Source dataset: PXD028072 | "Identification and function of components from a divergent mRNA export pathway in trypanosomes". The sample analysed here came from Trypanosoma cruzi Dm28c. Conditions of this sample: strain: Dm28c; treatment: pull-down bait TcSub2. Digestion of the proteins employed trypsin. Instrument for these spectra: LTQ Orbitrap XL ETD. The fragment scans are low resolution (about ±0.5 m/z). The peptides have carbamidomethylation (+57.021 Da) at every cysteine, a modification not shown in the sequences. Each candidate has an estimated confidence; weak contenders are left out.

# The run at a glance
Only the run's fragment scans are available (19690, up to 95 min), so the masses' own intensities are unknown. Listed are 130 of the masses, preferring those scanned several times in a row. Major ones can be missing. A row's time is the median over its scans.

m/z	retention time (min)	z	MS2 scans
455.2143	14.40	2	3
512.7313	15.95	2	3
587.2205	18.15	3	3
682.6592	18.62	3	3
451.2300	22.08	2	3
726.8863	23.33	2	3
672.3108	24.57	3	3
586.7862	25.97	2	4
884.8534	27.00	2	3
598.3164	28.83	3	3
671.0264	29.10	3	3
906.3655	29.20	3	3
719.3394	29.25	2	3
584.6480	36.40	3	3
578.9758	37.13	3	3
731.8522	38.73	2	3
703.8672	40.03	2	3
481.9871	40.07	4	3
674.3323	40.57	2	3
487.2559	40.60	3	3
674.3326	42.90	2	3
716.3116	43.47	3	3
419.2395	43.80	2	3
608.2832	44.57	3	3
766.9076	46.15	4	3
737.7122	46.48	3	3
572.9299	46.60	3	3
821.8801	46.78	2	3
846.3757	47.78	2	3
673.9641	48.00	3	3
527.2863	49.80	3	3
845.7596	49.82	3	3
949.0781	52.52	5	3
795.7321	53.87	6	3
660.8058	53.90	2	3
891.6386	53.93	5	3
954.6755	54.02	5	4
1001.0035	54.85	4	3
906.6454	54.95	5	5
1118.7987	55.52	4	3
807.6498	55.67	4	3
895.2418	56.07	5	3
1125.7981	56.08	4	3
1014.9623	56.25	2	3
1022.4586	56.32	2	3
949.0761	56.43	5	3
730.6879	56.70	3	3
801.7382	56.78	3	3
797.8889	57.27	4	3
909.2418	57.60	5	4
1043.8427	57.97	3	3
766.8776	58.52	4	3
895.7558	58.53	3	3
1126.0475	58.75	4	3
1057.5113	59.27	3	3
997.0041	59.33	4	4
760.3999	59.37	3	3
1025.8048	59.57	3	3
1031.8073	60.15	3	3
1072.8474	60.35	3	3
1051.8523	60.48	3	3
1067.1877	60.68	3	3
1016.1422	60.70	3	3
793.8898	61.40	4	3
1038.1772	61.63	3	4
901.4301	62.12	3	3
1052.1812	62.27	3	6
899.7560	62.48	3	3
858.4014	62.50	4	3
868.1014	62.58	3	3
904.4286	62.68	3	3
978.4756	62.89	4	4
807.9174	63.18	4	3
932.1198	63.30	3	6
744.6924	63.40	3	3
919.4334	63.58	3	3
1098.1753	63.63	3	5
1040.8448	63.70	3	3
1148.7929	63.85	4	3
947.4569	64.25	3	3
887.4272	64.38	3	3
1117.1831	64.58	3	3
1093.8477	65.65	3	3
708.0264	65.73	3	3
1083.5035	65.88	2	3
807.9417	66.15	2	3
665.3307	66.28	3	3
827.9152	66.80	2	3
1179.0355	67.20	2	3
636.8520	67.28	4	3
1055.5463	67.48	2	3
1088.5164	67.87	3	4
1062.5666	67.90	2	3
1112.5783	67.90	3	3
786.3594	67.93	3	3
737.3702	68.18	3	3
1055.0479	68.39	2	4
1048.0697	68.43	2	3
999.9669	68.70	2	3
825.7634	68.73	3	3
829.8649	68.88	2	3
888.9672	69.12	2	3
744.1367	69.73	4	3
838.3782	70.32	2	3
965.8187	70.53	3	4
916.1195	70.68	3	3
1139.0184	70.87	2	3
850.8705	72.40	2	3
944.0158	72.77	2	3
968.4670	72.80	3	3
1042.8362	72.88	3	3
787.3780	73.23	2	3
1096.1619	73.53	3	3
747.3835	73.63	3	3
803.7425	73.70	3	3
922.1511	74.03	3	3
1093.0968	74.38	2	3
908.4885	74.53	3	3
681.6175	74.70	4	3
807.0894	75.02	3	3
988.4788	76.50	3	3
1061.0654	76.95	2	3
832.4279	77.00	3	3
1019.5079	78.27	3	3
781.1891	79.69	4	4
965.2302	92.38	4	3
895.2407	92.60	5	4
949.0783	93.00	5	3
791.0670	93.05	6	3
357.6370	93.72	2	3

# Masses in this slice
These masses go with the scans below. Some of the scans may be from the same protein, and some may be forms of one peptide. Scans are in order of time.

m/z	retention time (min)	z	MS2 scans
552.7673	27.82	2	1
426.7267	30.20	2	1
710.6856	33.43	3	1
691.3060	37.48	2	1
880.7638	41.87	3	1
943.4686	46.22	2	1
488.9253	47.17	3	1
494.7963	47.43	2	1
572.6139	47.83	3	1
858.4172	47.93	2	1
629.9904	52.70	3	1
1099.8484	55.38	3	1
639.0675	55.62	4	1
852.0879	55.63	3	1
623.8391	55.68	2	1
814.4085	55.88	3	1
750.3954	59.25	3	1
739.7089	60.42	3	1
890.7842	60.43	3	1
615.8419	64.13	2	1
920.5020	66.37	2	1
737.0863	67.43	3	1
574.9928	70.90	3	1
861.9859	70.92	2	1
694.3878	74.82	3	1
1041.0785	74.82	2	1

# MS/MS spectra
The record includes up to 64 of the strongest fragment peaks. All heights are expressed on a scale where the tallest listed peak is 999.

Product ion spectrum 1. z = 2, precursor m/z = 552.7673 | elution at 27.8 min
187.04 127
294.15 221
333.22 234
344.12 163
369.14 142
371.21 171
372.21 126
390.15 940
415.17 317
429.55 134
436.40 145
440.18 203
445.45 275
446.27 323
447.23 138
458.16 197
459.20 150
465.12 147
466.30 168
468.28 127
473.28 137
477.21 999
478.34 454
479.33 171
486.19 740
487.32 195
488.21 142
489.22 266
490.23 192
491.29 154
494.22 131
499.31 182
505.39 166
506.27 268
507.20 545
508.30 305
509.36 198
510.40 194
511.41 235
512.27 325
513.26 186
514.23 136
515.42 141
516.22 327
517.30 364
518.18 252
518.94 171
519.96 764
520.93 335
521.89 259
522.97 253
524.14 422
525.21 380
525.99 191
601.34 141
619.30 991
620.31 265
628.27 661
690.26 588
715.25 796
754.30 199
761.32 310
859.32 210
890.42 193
Best hit: DVEAAAASGSAR [very high, 99%]
Matched peaks: 187.04 a2, 333.22 y3, 344.12 b3, 390.15 y4, 415.17 b4, 458.16 a5, 477.21 y5, 486.19 b5, 487.32 b5 13C, 619.30 y7, 620.31 y7 13C, 628.27 b7, 690.26 y8, 715.25 b8, 754.30 b9-H2O, 761.32 y9, 859.32 b10, 890.42 y10

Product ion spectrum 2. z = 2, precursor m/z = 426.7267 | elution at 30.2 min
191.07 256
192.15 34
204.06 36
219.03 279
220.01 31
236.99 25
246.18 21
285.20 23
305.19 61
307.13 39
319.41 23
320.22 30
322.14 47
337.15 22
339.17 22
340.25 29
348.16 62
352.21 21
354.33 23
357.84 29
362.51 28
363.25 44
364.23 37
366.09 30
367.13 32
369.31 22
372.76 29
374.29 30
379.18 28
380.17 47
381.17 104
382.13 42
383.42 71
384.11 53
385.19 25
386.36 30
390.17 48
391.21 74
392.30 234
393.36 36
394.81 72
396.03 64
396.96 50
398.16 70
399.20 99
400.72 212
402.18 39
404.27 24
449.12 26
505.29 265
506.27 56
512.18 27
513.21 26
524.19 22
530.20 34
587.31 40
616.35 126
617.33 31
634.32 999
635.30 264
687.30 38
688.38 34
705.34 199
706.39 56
Best hit: FAETVTGK [very high, 99%]
Matched peaks: 191.07 a2, 204.06 y2, 219.03 b2, 305.19 y3, 320.22 a3, 348.16 b3, 404.27 y4, 449.12 b4, 505.29 y5, 506.27 y5 13C, 616.35 y6-H2O, 634.32 y6, 635.30 y6 13C, 705.34 y7

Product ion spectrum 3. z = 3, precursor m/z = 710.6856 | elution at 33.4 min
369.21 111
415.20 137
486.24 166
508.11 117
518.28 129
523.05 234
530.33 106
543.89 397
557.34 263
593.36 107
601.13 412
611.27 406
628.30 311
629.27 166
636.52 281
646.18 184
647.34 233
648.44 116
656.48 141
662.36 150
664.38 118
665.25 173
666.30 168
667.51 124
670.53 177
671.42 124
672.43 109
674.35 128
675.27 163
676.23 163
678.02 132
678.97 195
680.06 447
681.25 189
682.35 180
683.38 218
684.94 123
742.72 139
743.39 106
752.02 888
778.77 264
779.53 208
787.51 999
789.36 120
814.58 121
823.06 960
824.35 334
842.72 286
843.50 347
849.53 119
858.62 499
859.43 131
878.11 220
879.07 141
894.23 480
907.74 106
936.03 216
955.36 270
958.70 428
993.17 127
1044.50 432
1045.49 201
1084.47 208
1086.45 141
Relative to scan 1, the neutral mass is about 1025.51 Da heavier. Recurring here: scan 1's b4, b5 and b7.
Best hit: DVEAAAASGSARPSAAAEAAQTK [very high, 99%]
Matched peaks: 415.20 b4, 486.24 b5, 518.28 y5, 523.05 y11++, 543.89 b12++, 557.34 b6, 601.13 y12++, 628.30 b7, 629.27 b7 13C, 636.52 y13++, 647.34 y6, 648.44 y6 13C, 680.06 y14++, 752.02 y16++, 787.51 y17++, 789.36 y8, 823.06 y18++, 842.72 b19++, 858.62 y19++, 878.11 b20++, 894.23 y20++, 958.70 y21++, 1044.50 y11, 1045.49 y11 13C, 1086.45 b12

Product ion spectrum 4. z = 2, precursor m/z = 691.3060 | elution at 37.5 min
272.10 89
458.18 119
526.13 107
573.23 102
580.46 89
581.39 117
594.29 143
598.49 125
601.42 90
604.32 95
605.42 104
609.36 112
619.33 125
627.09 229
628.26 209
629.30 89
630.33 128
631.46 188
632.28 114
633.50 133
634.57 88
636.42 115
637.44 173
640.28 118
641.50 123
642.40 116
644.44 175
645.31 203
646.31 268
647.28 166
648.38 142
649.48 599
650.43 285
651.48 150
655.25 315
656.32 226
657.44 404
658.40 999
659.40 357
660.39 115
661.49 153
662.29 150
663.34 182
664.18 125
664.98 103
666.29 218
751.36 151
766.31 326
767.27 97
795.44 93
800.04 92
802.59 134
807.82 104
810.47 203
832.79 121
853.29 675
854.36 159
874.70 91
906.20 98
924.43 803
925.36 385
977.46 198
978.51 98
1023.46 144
Best hit: VGDSVASGDTWCK [very high, 99%]
Matched peaks: 272.10 b3, 458.18 b5, 594.29 y4, 655.25 b8-H2O, 766.31 y6, 767.27 y6 13C, 853.29 y7, 854.36 y7 13C, 924.43 y8, 925.36 y8 13C, 1023.46 y9

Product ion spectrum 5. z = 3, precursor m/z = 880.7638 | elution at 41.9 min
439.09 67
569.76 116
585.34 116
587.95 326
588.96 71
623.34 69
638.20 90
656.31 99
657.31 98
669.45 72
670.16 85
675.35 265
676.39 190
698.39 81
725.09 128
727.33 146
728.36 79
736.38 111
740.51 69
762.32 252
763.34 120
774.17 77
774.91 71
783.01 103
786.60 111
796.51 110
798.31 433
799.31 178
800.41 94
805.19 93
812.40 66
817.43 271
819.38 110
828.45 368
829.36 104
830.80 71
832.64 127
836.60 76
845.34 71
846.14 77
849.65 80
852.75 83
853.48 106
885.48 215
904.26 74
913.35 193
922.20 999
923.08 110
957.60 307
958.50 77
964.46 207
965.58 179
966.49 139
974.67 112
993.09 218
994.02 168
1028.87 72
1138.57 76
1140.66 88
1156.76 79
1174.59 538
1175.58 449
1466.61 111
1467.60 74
Best hit: AEEPSAAAASPSTGPAAPITTSPSTSGAR [high, 90%]
Matched peaks: 585.34 b6, 587.95 y12++, 623.34 y13++, 638.20 b7-H2O, 656.31 b7, 675.35 y7, 698.39 b16++ or y15-H2O++, 727.33 b8, 728.36 b8 13C, 736.38 y16++, 762.32 y8, 763.34 y8 13C, 786.60 y17++, 798.31 b9, 799.31 b9 13C, 845.34 y9-H2O, 885.48 b10, 922.20 y20++, 957.60 y21++, 964.46 y10, 974.67 b22-H2O++, 993.09 y22++, 1028.87 y23++, 1174.59 y12, 1175.58 y12 13C, 1466.61 b17, 1467.60 b17 13C

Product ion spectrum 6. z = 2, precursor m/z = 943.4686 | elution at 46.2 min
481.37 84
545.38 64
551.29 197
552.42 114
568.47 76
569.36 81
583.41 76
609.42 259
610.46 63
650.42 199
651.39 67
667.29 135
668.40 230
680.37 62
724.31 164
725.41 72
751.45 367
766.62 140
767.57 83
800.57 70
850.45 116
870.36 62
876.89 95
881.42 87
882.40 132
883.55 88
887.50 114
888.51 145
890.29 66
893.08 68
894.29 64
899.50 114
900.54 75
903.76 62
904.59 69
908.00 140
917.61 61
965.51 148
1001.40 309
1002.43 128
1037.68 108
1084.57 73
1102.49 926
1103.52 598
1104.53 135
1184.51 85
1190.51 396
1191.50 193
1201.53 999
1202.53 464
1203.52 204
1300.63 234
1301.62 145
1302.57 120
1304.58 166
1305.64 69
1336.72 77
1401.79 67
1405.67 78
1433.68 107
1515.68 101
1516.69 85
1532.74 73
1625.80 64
Best hit: LGVTNTVVTNYDGAGYNK [very high, 99%]
Matched peaks: 481.37 y4, 569.36 b6-NH3, 609.42 y6, 610.46 y6 13C, 667.29 b7-H2O, 668.40 b7-NH3, 724.31 y7, 725.41 y7 13C, 870.36 y8-NH3, 1001.40 y9, 1002.43 y9 13C, 1084.57 y10-H2O, 1102.49 y10, 1103.52 y10 13C, 1184.51 y11-NH3, 1201.53 y11, 1202.53 y11 13C, 1300.63 y12, 1301.62 y12 13C, 1401.79 y13, 1405.67 b14, 1515.68 y14, 1516.69 y14 13C, 1625.80 b16

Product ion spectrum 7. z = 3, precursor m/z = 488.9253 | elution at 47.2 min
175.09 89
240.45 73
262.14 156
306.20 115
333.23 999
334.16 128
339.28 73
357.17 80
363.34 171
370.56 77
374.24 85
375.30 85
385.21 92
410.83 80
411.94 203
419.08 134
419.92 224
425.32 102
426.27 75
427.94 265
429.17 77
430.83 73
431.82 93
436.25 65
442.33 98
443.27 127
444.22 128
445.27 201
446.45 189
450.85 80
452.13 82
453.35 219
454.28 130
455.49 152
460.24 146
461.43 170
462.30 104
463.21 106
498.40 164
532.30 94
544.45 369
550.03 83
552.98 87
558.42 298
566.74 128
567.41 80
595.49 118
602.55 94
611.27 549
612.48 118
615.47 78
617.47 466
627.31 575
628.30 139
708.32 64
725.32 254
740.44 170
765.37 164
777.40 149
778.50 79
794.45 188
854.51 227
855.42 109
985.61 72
Best hit: KANALEINMFASR [very high, 99%]
Matched peaks: 175.09 y1, 262.14 y2, 333.23 y3, 357.17 a4, 363.34 y6++, 385.21 b4, 410.83 y7-H2O++, 419.92 y7++, 427.94 b8++, 463.21 y4-NH3, 498.40 b5, 566.74 b10++, 602.55 b11++, 611.27 y5, 627.31 b6, 628.30 b6 13C, 708.32 y6-NH3, 725.32 y6, 740.44 b7, 854.51 b8, 855.42 b8 13C, 985.61 b9

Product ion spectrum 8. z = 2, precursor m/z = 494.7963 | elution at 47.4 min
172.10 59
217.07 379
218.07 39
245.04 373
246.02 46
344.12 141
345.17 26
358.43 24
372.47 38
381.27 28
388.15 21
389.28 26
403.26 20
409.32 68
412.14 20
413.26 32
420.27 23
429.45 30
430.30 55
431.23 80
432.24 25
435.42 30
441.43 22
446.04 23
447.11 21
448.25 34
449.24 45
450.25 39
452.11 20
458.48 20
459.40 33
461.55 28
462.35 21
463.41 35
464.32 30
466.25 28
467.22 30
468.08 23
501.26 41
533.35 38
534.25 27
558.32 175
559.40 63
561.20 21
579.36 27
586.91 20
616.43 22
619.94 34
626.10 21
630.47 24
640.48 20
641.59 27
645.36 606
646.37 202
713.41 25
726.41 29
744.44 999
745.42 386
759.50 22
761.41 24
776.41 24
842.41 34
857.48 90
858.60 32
Best hit: MLVSGAGLIK [very high, 99%]
Matched peaks: 217.07 a2, 245.04 b2, 344.12 b3, 403.26 a4, 430.30 y4, 431.23 b4, 432.24 b4 13C, 501.26 y5, 558.32 y6, 616.43 b7, 645.36 y7, 646.37 y7 13C, 726.41 y8-H2O, 744.44 y8, 745.42 y8 13C, 842.41 b9, 857.48 y9, 858.60 y9 13C

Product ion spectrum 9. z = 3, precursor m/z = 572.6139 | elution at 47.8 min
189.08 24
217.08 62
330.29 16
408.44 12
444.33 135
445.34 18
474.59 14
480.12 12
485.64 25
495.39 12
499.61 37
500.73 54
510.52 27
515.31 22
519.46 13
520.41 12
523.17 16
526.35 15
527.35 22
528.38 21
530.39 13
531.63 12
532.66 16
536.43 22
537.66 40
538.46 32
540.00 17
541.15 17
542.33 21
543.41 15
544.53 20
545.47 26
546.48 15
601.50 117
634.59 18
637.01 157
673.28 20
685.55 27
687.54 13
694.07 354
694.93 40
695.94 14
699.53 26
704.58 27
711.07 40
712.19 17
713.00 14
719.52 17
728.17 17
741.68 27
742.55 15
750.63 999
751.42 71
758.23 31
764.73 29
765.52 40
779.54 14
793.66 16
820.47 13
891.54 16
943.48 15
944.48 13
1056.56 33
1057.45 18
Best hit: SELNAGFYFKDPAEK [very high, 99%]
Matched peaks: 189.08 a2, 217.08 b2, 444.33 y4 or b4, 499.61 y8++, 542.33 y5-NH3, 601.50 y10++, 637.01 y11++ or b11++, 694.07 y12++, 750.63 y13++

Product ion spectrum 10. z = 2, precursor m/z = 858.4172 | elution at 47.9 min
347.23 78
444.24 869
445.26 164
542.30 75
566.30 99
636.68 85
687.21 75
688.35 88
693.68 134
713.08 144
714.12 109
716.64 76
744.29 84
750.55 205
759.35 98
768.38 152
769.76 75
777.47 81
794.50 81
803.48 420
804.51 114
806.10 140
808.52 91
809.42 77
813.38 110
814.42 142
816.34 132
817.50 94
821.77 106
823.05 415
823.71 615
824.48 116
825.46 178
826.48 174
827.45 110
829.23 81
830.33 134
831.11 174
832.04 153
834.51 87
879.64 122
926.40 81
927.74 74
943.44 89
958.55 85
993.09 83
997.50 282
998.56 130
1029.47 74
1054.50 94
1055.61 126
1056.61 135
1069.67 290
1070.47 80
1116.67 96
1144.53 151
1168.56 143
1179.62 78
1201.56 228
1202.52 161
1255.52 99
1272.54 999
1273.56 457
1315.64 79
Best hit: SELNAGFYFKDPAEK [very high, 99%]
Matched peaks: 347.23 y3, 444.24 y4, 445.26 y4 13C, 542.30 y5-NH3, 687.21 y6, 750.55 y13++, 834.51 y7, 997.50 y8, 998.56 y8 13C, 1029.47 b9, 1144.53 y9, 1201.56 y10, 1202.52 y10 13C, 1255.52 b11-NH3, 1272.54 y11 or b11

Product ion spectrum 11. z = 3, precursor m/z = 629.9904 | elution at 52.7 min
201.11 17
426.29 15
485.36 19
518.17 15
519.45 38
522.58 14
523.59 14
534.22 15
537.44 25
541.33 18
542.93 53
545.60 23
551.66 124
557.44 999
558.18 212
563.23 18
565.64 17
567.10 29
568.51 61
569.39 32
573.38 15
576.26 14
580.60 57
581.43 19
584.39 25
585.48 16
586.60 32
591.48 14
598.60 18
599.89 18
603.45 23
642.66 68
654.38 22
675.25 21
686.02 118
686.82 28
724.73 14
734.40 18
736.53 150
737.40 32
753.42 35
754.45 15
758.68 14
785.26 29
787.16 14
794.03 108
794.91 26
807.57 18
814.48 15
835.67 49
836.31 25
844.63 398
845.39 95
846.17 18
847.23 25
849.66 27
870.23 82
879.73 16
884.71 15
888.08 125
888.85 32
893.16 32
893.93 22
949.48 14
Best hit: LSTDTSFVNGIVLDHGGR [very high, 99%]
Matched peaks: 519.45 y10++, 557.44 y16-H2O+++, 568.51 b11++, 642.66 y12++, 654.38 y6, 686.02 y13++, 736.53 y14++, 753.42 y7, 754.45 y7 13C, 794.03 y15++, 844.63 y16++, 888.08 y17++

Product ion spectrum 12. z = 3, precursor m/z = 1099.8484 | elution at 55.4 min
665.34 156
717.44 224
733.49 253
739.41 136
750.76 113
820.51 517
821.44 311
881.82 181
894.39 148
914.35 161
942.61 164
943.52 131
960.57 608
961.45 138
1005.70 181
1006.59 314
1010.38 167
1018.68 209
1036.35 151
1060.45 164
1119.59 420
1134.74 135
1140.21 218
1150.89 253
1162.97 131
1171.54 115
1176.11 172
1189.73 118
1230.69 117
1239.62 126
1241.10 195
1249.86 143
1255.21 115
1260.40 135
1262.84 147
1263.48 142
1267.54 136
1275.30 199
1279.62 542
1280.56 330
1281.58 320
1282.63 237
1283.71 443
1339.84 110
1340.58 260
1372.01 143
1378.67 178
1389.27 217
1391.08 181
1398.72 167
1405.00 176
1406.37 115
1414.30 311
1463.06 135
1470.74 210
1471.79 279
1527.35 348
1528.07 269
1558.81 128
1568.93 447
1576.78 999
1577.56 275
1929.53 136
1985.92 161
Best hit: VQEYTLGDDKYTYVEDVCNGQSCTLLVK [high, 90%]
Matched peaks: 717.44 b6-NH3, 733.49 y6, 820.51 y7, 821.44 y7 13C, 960.57 b16++, 1005.70 y9, 1010.38 b17++, 1119.59 y10, 1230.69 b21-H2O++, 1239.62 b21++, 1279.62 y11, 1280.56 y11 13C, 1378.67 y12, 1558.81 b13-H2O, 1576.78 b13, 1985.92 y17

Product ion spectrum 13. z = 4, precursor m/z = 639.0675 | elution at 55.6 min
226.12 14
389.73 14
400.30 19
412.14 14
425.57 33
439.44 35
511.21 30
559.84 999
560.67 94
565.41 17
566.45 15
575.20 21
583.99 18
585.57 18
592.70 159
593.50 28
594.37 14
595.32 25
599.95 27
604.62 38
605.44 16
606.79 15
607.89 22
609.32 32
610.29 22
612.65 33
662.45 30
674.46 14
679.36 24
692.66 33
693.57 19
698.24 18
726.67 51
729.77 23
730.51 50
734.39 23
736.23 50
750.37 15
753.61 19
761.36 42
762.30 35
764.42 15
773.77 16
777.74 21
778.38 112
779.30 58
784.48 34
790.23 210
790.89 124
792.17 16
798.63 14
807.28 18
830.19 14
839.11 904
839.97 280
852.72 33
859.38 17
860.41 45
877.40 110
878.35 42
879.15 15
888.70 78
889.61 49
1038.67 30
Best hit: NAYESGGVVPGAGAFEVALHDHLSR [very high, 99%]
Matched peaks: 559.84 y16+++, 592.70 y17+++, 609.32 y5-H2O, 679.36 b7, 761.36 b8-NH3, 778.38 b8, 779.30 b8 13C, 790.89 y15++, 839.11 y16++ or b18++, 877.40 y7 or b9, 888.70 y17++, 1038.67 y21++

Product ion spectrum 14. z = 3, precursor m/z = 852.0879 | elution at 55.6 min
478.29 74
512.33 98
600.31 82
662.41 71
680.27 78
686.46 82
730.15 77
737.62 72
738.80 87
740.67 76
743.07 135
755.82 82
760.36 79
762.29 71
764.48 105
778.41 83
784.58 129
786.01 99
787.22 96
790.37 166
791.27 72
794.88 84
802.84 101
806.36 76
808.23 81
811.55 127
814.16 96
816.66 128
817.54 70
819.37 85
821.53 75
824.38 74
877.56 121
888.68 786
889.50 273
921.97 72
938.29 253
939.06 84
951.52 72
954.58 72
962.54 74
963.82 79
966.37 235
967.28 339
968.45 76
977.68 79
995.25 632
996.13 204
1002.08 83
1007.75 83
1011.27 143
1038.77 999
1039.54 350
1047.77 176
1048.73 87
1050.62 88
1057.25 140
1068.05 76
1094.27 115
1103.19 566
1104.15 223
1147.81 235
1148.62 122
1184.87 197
Best hit: NAYESGGVVPGAGAFEVALHDHLSR as its M+1 isotope [very high, 99%]
Matched peaks: 478.29 b4, 512.33 y4, 760.36 b8-H2O, 762.29 y14++, 764.48 y6, 778.41 b8, 790.37 y15++ or y23+++, 814.16 y24+++, 877.56 y7 or b9, 888.68 y17++, 938.29 y18++, 995.25 y20++, 1038.77 y21++, 1047.77 y9, 1048.73 y9 13C, 1103.19 y22++, 1184.87 y23++

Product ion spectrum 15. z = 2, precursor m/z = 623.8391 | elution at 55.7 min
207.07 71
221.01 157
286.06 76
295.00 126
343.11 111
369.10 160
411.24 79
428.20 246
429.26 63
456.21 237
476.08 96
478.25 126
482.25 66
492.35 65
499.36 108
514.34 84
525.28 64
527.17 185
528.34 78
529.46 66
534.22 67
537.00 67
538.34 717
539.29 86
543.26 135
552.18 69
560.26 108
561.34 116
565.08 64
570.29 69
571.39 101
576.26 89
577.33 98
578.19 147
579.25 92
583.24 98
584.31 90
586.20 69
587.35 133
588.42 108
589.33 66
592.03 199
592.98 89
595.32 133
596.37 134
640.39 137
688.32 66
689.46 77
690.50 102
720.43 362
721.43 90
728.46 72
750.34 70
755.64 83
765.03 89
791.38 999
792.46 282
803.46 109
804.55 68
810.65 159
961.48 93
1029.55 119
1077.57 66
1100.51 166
Best hit: GIDGIALEM[Oxidation]LAK [very high, 99%]
Matched peaks: 286.06 b3, 343.11 b4, 428.20 a5, 456.21 b5, 478.25 y4, 527.17 b6, 528.34 b6 13C, 595.32 y11++, 640.39 b7, 720.43 y6, 721.43 y6 13C, 791.38 y7, 792.46 y7 13C, 961.48 y9, 1029.55 b10, 1100.51 b11

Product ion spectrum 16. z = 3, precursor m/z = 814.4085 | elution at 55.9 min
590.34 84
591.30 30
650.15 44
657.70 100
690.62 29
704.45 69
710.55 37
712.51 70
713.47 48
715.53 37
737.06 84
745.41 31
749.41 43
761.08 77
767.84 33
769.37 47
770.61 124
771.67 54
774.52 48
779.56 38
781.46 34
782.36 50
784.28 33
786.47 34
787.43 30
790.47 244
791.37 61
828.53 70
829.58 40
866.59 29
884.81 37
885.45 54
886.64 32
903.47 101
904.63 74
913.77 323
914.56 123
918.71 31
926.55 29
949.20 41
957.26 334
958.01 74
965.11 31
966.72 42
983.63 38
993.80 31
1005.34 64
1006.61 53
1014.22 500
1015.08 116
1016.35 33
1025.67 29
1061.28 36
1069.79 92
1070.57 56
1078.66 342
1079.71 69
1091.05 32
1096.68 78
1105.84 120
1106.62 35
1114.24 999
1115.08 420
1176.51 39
Best hit: TLAENSGLDVQHCLISLQEASR [very high, 99%]
Matched peaks: 590.34 y5, 591.30 y5 13C, 657.70 y11++, 786.47 b8, 790.47 y7, 791.37 y7 13C, 903.47 y8, 904.63 y8 13C, 913.77 y16++, 957.26 y17++, 1014.22 y18++, 1069.79 y19-H2O++, 1078.66 y19++, 1114.24 y20++

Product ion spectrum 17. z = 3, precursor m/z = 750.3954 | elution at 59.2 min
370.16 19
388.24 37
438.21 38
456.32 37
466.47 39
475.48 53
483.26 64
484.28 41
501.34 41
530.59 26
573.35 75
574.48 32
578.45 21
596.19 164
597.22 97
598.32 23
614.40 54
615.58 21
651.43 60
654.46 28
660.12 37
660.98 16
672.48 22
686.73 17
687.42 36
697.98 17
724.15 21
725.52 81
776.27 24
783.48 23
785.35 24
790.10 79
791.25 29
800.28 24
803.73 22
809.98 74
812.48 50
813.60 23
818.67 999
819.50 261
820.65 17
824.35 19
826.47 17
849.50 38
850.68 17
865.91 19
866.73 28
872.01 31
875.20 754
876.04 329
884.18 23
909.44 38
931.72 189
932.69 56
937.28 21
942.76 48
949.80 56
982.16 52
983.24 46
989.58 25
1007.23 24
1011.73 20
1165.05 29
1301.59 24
Best hit: DGNTLLGEMQIQHPTAALIAR [very high, 99%]
Matched peaks: 388.24 b4, 483.26 b5-H2O, 501.34 b5, 596.19 y11++, 660.12 y12++, 725.52 y13++, 783.48 b8-NH3, 790.10 y14++, 812.48 y8, 813.60 y8 13C, 818.67 y15++ or b15++, 875.20 y16++, 931.72 y17++ or y9-H2O, 949.80 y9, 982.16 y18++

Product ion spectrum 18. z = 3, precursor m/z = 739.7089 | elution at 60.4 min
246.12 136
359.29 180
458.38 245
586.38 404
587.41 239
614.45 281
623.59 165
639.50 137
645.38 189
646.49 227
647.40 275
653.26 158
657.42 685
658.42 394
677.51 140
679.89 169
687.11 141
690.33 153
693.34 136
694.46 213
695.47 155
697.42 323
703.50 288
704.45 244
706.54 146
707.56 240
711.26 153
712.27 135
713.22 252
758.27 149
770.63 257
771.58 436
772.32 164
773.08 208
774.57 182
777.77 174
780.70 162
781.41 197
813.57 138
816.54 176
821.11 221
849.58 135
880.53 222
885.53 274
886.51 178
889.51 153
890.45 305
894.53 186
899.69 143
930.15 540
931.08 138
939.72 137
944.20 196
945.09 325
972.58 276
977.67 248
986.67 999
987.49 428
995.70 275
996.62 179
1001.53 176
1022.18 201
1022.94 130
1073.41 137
Best hit: ADSFLTHDSVTASDIAQVIAR [very high, 99%]
Matched peaks: 246.12 y2 or a3, 359.29 y3, 458.38 y4, 586.38 y5, 623.59 b12++, 657.42 y6, 770.63 y7, 772.32 b7, 816.54 b16++, 880.53 b17++, 885.53 y8, 886.51 y8 13C, 930.15 b18++, 972.58 y9, 977.67 b19-H2O++, 986.67 b19++, 1022.18 b20++, 1073.41 b10 or y20++

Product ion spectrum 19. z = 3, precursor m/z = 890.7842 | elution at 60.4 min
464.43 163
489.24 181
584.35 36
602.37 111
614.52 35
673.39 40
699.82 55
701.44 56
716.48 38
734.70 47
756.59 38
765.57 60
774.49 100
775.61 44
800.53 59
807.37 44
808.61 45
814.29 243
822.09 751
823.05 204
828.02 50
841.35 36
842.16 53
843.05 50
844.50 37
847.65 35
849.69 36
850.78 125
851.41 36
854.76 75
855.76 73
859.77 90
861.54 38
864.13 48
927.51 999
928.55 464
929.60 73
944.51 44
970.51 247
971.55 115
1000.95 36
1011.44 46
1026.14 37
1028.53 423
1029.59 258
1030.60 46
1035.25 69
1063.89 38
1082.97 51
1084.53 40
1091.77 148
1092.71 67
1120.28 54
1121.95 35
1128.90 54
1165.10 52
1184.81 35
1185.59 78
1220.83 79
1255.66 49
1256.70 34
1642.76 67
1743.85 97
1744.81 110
Best hit: LVLACGGEAVNTTENLTPEVLGEAGR [high, 90%]
Matched peaks: 464.43 y9++, 489.24 y5, 584.35 y6-H2O, 602.37 y6, 701.44 y7, 765.57 b15++, 800.53 b8, 822.09 b16++, 850.78 y16++, 927.51 y9, 928.55 y9 13C, 970.51 b10, 971.55 b10 13C, 1026.14 b20-H2O++, 1028.53 y10, 1029.59 y10 13C, 1035.25 b20++, 1084.53 b11, 1091.77 b21++, 1120.28 b22++, 1184.81 b23++, 1185.59 b12, 1255.66 y12, 1256.70 y12 13C, 1642.76 b16, 1743.85 b17, 1744.81 b17 13C

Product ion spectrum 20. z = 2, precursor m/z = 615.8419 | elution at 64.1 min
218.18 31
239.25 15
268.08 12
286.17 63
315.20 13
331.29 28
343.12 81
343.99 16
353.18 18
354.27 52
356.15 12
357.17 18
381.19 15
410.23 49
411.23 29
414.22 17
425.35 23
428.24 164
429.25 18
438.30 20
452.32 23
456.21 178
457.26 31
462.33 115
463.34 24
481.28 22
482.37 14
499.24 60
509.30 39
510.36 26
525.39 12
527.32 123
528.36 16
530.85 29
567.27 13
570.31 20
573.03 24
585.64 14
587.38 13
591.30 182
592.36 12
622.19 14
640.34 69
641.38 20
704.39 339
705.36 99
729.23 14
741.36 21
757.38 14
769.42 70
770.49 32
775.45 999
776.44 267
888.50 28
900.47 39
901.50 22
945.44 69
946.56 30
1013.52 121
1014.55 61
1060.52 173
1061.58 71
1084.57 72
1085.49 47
Relative to scan 15, this peptide measures about 15.99 Da lighter. The peaks in common include scan 15's b3, b4, b5, b6 and b7. Moved by the same mass: that scan's b10 to 1013.52, b11 to 1084.57, y4 to 462.33, y6 to 704.39, y7 to 775.45.
Best hit: GIDGIALEMLAK [very high, 99%]
Matched peaks: 218.18 y2, 286.17 b3, 331.29 y3, 343.12 b4, 428.24 a5, 456.21 b5, 457.26 b5 13C, 462.33 y4, 463.34 y4 13C, 499.24 a6, 509.30 b6-H2O, 527.32 b6, 528.36 b6 13C, 530.85 y10++, 591.30 y5, 592.36 y5 13C, 640.34 b7, 641.38 b7 13C, 704.39 y6, 705.36 y6 13C, 741.36 a8, 769.42 b8, 770.49 b8 13C, 775.45 y7, 776.44 y7 13C, 888.50 y8, 900.47 b9, 901.50 b9 13C, 945.44 y9, 946.56 y9 13C, 1013.52 b10, 1014.55 b10 13C, 1060.52 y10, 1061.58 y10 13C, 1084.57 b11, 1085.49 b11 13C

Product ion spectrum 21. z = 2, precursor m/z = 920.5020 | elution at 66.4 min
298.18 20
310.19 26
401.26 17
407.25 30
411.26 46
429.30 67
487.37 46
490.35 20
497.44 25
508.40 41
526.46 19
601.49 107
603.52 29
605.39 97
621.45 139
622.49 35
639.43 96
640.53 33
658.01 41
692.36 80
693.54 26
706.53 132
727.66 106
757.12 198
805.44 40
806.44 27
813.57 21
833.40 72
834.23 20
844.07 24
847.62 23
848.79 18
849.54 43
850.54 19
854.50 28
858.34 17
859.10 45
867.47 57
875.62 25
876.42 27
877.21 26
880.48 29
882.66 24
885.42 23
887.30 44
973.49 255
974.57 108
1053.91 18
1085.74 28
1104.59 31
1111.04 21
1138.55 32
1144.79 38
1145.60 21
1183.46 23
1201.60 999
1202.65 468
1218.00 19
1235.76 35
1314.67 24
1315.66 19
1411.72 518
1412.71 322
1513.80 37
Best hit: LTITPIPMPALSPTMEK [very high, 99%]
Matched peaks: 310.19 b3-H2O, 401.26 a4, 407.25 y3, 411.26 b4-H2O, 429.30 b4, 487.37 y9++, 490.35 y4-H2O, 601.49 y11++, 605.39 y5, 621.45 b6-H2O, 622.49 b6-H2O 13C, 639.43 b6, 640.53 b6 13C, 658.01 y12++, 692.36 y6, 693.54 y6 13C, 706.53 y13++, 757.12 y14++, 805.44 y7, 806.44 y7 13C, 813.57 y15++, 849.54 b8-H2O, 867.47 b8, 876.42 y8, 973.49 y9, 974.57 y9 13C, 1104.59 y10, 1201.60 y11, 1202.65 y11 13C, 1235.76 b12, 1314.67 y12, 1315.66 y12 13C, 1411.72 y13, 1412.71 y13 13C

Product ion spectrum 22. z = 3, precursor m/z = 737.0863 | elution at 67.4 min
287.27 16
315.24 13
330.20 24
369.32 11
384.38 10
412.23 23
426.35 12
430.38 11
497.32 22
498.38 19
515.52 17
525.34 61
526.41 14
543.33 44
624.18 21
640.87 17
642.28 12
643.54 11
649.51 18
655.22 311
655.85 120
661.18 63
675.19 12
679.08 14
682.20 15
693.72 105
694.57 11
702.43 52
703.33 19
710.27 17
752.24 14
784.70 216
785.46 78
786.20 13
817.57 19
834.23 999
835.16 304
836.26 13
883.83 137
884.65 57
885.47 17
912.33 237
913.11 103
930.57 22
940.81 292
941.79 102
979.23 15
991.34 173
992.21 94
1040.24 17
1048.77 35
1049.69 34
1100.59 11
Best hit: LDTGGVVDPLAAGILDNVITKK [very high, 99%]
Matched peaks: 330.20 b3, 525.34 b6-H2O, 526.41 b6-H2O 13C, 543.33 b6, 655.22 y20-H2O+++, 661.18 y20+++, 702.43 y6, 703.33 y6 13C, 784.70 y15++, 834.23 y16++, 883.83 y17++, 912.33 y18++, 930.57 y8, 940.81 y19++, 991.34 y20++, 1048.77 y21++

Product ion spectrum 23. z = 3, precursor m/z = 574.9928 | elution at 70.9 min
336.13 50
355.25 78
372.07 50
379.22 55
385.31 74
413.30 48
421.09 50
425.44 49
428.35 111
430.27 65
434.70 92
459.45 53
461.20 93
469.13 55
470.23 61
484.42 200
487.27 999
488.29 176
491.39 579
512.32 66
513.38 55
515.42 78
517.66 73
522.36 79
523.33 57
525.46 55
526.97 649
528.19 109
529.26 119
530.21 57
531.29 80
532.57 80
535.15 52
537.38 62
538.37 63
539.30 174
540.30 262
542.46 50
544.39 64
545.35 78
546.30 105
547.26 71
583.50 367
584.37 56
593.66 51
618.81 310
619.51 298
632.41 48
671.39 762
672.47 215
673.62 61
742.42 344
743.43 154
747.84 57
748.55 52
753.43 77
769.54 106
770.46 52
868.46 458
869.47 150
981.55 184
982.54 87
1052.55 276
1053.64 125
Best hit: LAEAVVDAVLAIAPADGK [very high, 99%]
Matched peaks: 385.31 b4, 428.35 y9++, 434.70 b9++, 470.23 y5-NH3, 484.42 b5, 487.27 y5, 488.29 y5 13C, 491.39 b10++, 526.97 b11++, 540.30 y6-H2O, 583.50 b12++, 618.81 b13++, 671.39 y7, 672.47 y7 13C, 742.42 y8, 743.43 y8 13C, 769.54 b8, 770.46 b8 13C, 868.46 b9, 869.47 b9 13C, 981.55 b10, 982.54 b10 13C, 1052.55 b11, 1053.64 b11 13C

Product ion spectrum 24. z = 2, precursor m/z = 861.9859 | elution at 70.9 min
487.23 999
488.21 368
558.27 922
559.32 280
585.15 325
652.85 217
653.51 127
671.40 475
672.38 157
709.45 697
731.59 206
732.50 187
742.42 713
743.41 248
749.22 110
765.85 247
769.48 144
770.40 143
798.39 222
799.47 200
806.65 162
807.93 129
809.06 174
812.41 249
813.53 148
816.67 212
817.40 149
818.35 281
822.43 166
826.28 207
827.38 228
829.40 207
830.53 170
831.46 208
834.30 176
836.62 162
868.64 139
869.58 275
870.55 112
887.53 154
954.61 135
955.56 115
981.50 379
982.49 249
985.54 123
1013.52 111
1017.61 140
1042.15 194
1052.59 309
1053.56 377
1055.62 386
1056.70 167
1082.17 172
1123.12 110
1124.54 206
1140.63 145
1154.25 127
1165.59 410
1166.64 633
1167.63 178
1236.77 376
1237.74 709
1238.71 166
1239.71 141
Same neutral mass as scan 23, in a different charge state and at about the same time. Shared peaks include that scan's b8, b10, b11, y5, y7 and y8.
Best hit: LAEAVVDAVLAIAPADGK [high, 90%]
Matched peaks: 487.23 y5, 488.21 y5 13C, 558.27 y6, 559.32 y6 13C, 671.40 y7, 672.38 y7 13C, 742.42 y8, 743.41 y8 13C, 769.48 b8, 954.61 y10, 981.50 b10, 982.49 b10 13C, 1052.59 b11, 1140.63 y12, 1165.59 b12, 1236.77 b13, 1239.71 y13

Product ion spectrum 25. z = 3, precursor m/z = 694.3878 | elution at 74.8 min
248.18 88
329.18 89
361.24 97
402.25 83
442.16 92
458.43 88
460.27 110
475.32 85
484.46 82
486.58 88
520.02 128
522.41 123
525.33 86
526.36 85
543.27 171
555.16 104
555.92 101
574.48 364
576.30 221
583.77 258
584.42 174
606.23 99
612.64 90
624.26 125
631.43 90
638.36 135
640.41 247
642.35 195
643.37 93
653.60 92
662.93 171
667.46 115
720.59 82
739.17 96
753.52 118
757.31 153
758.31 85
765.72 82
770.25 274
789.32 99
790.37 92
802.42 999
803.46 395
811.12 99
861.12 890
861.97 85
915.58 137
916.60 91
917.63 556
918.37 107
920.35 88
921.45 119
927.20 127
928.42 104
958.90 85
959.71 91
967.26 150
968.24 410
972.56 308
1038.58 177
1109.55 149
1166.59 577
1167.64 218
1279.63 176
Relative to scan 22, this peptide measures about 128.10 Da lighter. The peaks in common include scan 22's b6. Moved by the same mass, divided by the ion's charge: scan 22's y6 to 574.48 (y5 here), y8 to 802.42 (y7 here), y15++ to 720.59 (y14++ here), y16++ to 770.25 (y15++ here), y20++ to 927.20 (y19++ here).
Best hit: LDTGGVVDPLAAGILDNVITK [very high, 99%]
Matched peaks: 248.18 y2, 361.24 y3, 458.43 y8++, 460.27 y4, 475.32 b10-H2O++, 484.46 b10++, 520.02 b11++, 522.41 y10++, 543.27 b6, 574.48 y5, 583.77 b13++, 631.43 b14-H2O++, 640.41 b14++, 642.35 b7, 643.37 b7 13C, 662.93 y13++, 720.59 y14++, 757.31 b8, 758.31 b8 13C, 770.25 y15++, 802.42 y7, 803.46 y7 13C, 861.12 b18++, 915.58 y8, 916.60 y8 13C, 917.63 b19++, 927.20 y19++, 968.24 b20++, 972.56 y9, 1038.58 b11, 1109.55 b12, 1166.59 b13, 1167.64 b13 13C, 1279.63 b14

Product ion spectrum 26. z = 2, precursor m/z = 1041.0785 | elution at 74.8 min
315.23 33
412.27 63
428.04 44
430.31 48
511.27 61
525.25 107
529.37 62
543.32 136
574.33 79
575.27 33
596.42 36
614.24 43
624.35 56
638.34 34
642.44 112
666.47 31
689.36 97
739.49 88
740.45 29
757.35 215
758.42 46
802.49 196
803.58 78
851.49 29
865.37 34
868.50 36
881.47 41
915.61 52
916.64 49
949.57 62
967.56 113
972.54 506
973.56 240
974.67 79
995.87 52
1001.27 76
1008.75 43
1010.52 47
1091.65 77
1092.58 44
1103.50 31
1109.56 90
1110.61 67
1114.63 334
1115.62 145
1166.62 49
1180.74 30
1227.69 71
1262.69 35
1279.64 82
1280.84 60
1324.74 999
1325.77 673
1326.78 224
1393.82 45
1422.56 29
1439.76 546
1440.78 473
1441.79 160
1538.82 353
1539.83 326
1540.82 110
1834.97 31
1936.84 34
Same neutral mass as scan 25, in a different charge state and at about the same time. Shared peaks include scan 25's b8, b12, b13, b14, y5, y7, y8 and y9.
Best hit: LDTGGVVDPLAAGILDNVITK [very high, 99%]
Matched peaks: 525.25 b6-H2O, 543.32 b6, 574.33 y5, 575.27 y5 13C, 624.35 b7-H2O, 642.44 b7, 689.36 y6, 739.49 b8-H2O, 740.45 b8-H2O 13C, 757.35 b8, 758.42 b8 13C, 802.49 y7, 803.58 y7 13C, 915.61 y8, 949.57 b10-H2O, 967.56 b10, 972.54 y9, 973.56 y9 13C, 1010.52 a11, 1091.65 b12-H2O, 1092.58 b12-H2O 13C, 1109.56 b12, 1110.61 b12 13C, 1114.63 y11, 1115.62 y11 13C, 1166.62 b13, 1227.69 y12, 1279.64 b14, 1324.74 y13, 1325.77 y13 13C, 1439.76 y14, 1440.78 y14 13C, 1538.82 y15, 1539.83 y15 13C, 1834.97 y19-H2O

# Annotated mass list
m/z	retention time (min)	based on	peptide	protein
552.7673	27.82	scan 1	DVEAAAASGSAR	dihydrolipoyllysine-residue acetyltransferase (V5BFP9)
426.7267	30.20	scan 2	FAETVTGK	Putative chaperonin TCP20 (A0A2V2V341)
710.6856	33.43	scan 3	DVEAAAASGSARPSAAAEAAQTK	dihydrolipoyllysine-residue acetyltransferase (V5BFP9)
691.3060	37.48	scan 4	VGDSVASGDTWCK	dihydrolipoyllysine-residue acetyltransferase (V5BFP9)
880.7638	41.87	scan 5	AEEPSAAAASPSTGPAAPITTSPSTSGAR	dihydrolipoyllysine-residue acetyltransferase (V5BFP9)
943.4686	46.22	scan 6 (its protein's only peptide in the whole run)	LGVTNTVVTNYDGAGYNK	Nucleolar protein (V5BIK5) (rests on one peptide)
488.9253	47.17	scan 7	KANALEINMFASR	Putative chaperonin TCP20 (A0A2V2V341)
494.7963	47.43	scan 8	MLVSGAGLIK	Putative chaperonin TCP20 (A0A2V2V341)
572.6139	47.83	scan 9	SELNAGFYFKDPAEK	Putative chaperonin TCP20 (A0A2V2V341)
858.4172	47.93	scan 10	SELNAGFYFKDPAEK	Putative chaperonin TCP20 (A0A2V2V341)
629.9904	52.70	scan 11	LSTDTSFVNGIVLDHGGR	Putative chaperonin TCP20 (A0A2V2V341)
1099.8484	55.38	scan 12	VQEYTLGDDKYTYVEDVCNGQSCTLLVK	Putative chaperonin TCP20 (A0A2V2V341)
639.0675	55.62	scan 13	NAYESGGVVPGAGAFEVALHDHLSR	Putative chaperonin TCP20 (A0A2V2V341)
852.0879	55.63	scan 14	NAYESGGVVPGAGAFEVALHDHLSR as its M+1 isotope	Putative chaperonin TCP20 (A0A2V2V341)
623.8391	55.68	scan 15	GIDGIALEM[Oxidation]LAK	Putative chaperonin TCP20 (A0A2V2V341)
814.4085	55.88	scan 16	TLAENSGLDVQHCLISLQEASR	Putative chaperonin TCP20 (A0A2V2V341)
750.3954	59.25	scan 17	DGNTLLGEMQIQHPTAALIAR	Putative chaperonin TCP20 (A0A2V2V341)
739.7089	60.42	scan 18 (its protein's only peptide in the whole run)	ADSFLTHDSVTASDIAQVIAR	ATP-dependent Clp protease subunit (V5AQ73) (rests on one peptide)
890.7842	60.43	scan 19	LVLACGGEAVNTTENLTPEVLGEAGR	Putative chaperonin TCP20 (A0A2V2V341)
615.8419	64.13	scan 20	GIDGIALEMLAK	Putative chaperonin TCP20 (A0A2V2V341)
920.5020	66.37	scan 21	LTITPIPMPALSPTMEK	dihydrolipoyllysine-residue acetyltransferase (V5BFP9)
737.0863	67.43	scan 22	LDTGGVVDPLAAGILDNVITKK	Putative chaperonin TCP20 (A0A2V2V341)
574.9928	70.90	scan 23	LAEAVVDAVLAIAPADGK	Putative chaperonin TCP20 (A0A2V2V341)
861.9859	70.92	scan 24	LAEAVVDAVLAIAPADGK	Putative chaperonin TCP20 (A0A2V2V341)
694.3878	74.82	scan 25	LDTGGVVDPLAAGILDNVITK	Putative chaperonin TCP20 (A0A2V2V341)
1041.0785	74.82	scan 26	LDTGGVVDPLAAGILDNVITK	Putative chaperonin TCP20 (A0A2V2V341)

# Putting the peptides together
- Scans 1, 3, 4, 5 and 21: 5 peptides of dihydrolipoyllysine-residue acetyltransferase (TCDM_04768, V5BFP9). These scans cover residues 20-36, 46-58, 122-150 and 185-207 of its 471 residues.
- Scans 2, 7, 8, 9, 10, 11, 12, 13, 14, 15, 16, 17, 19, 20, 22, 23, 24, 25 and 26: 14 peptides of Putative chaperonin TCP20 (C4B63_46g11, A0A2V2V341). These scans cover residues 17-29, 47-56, 60-80, 171-188, 204-221, 246-260, 301-312, 329-382, 405-437, 455-476 and 489-510 of its 543 residues.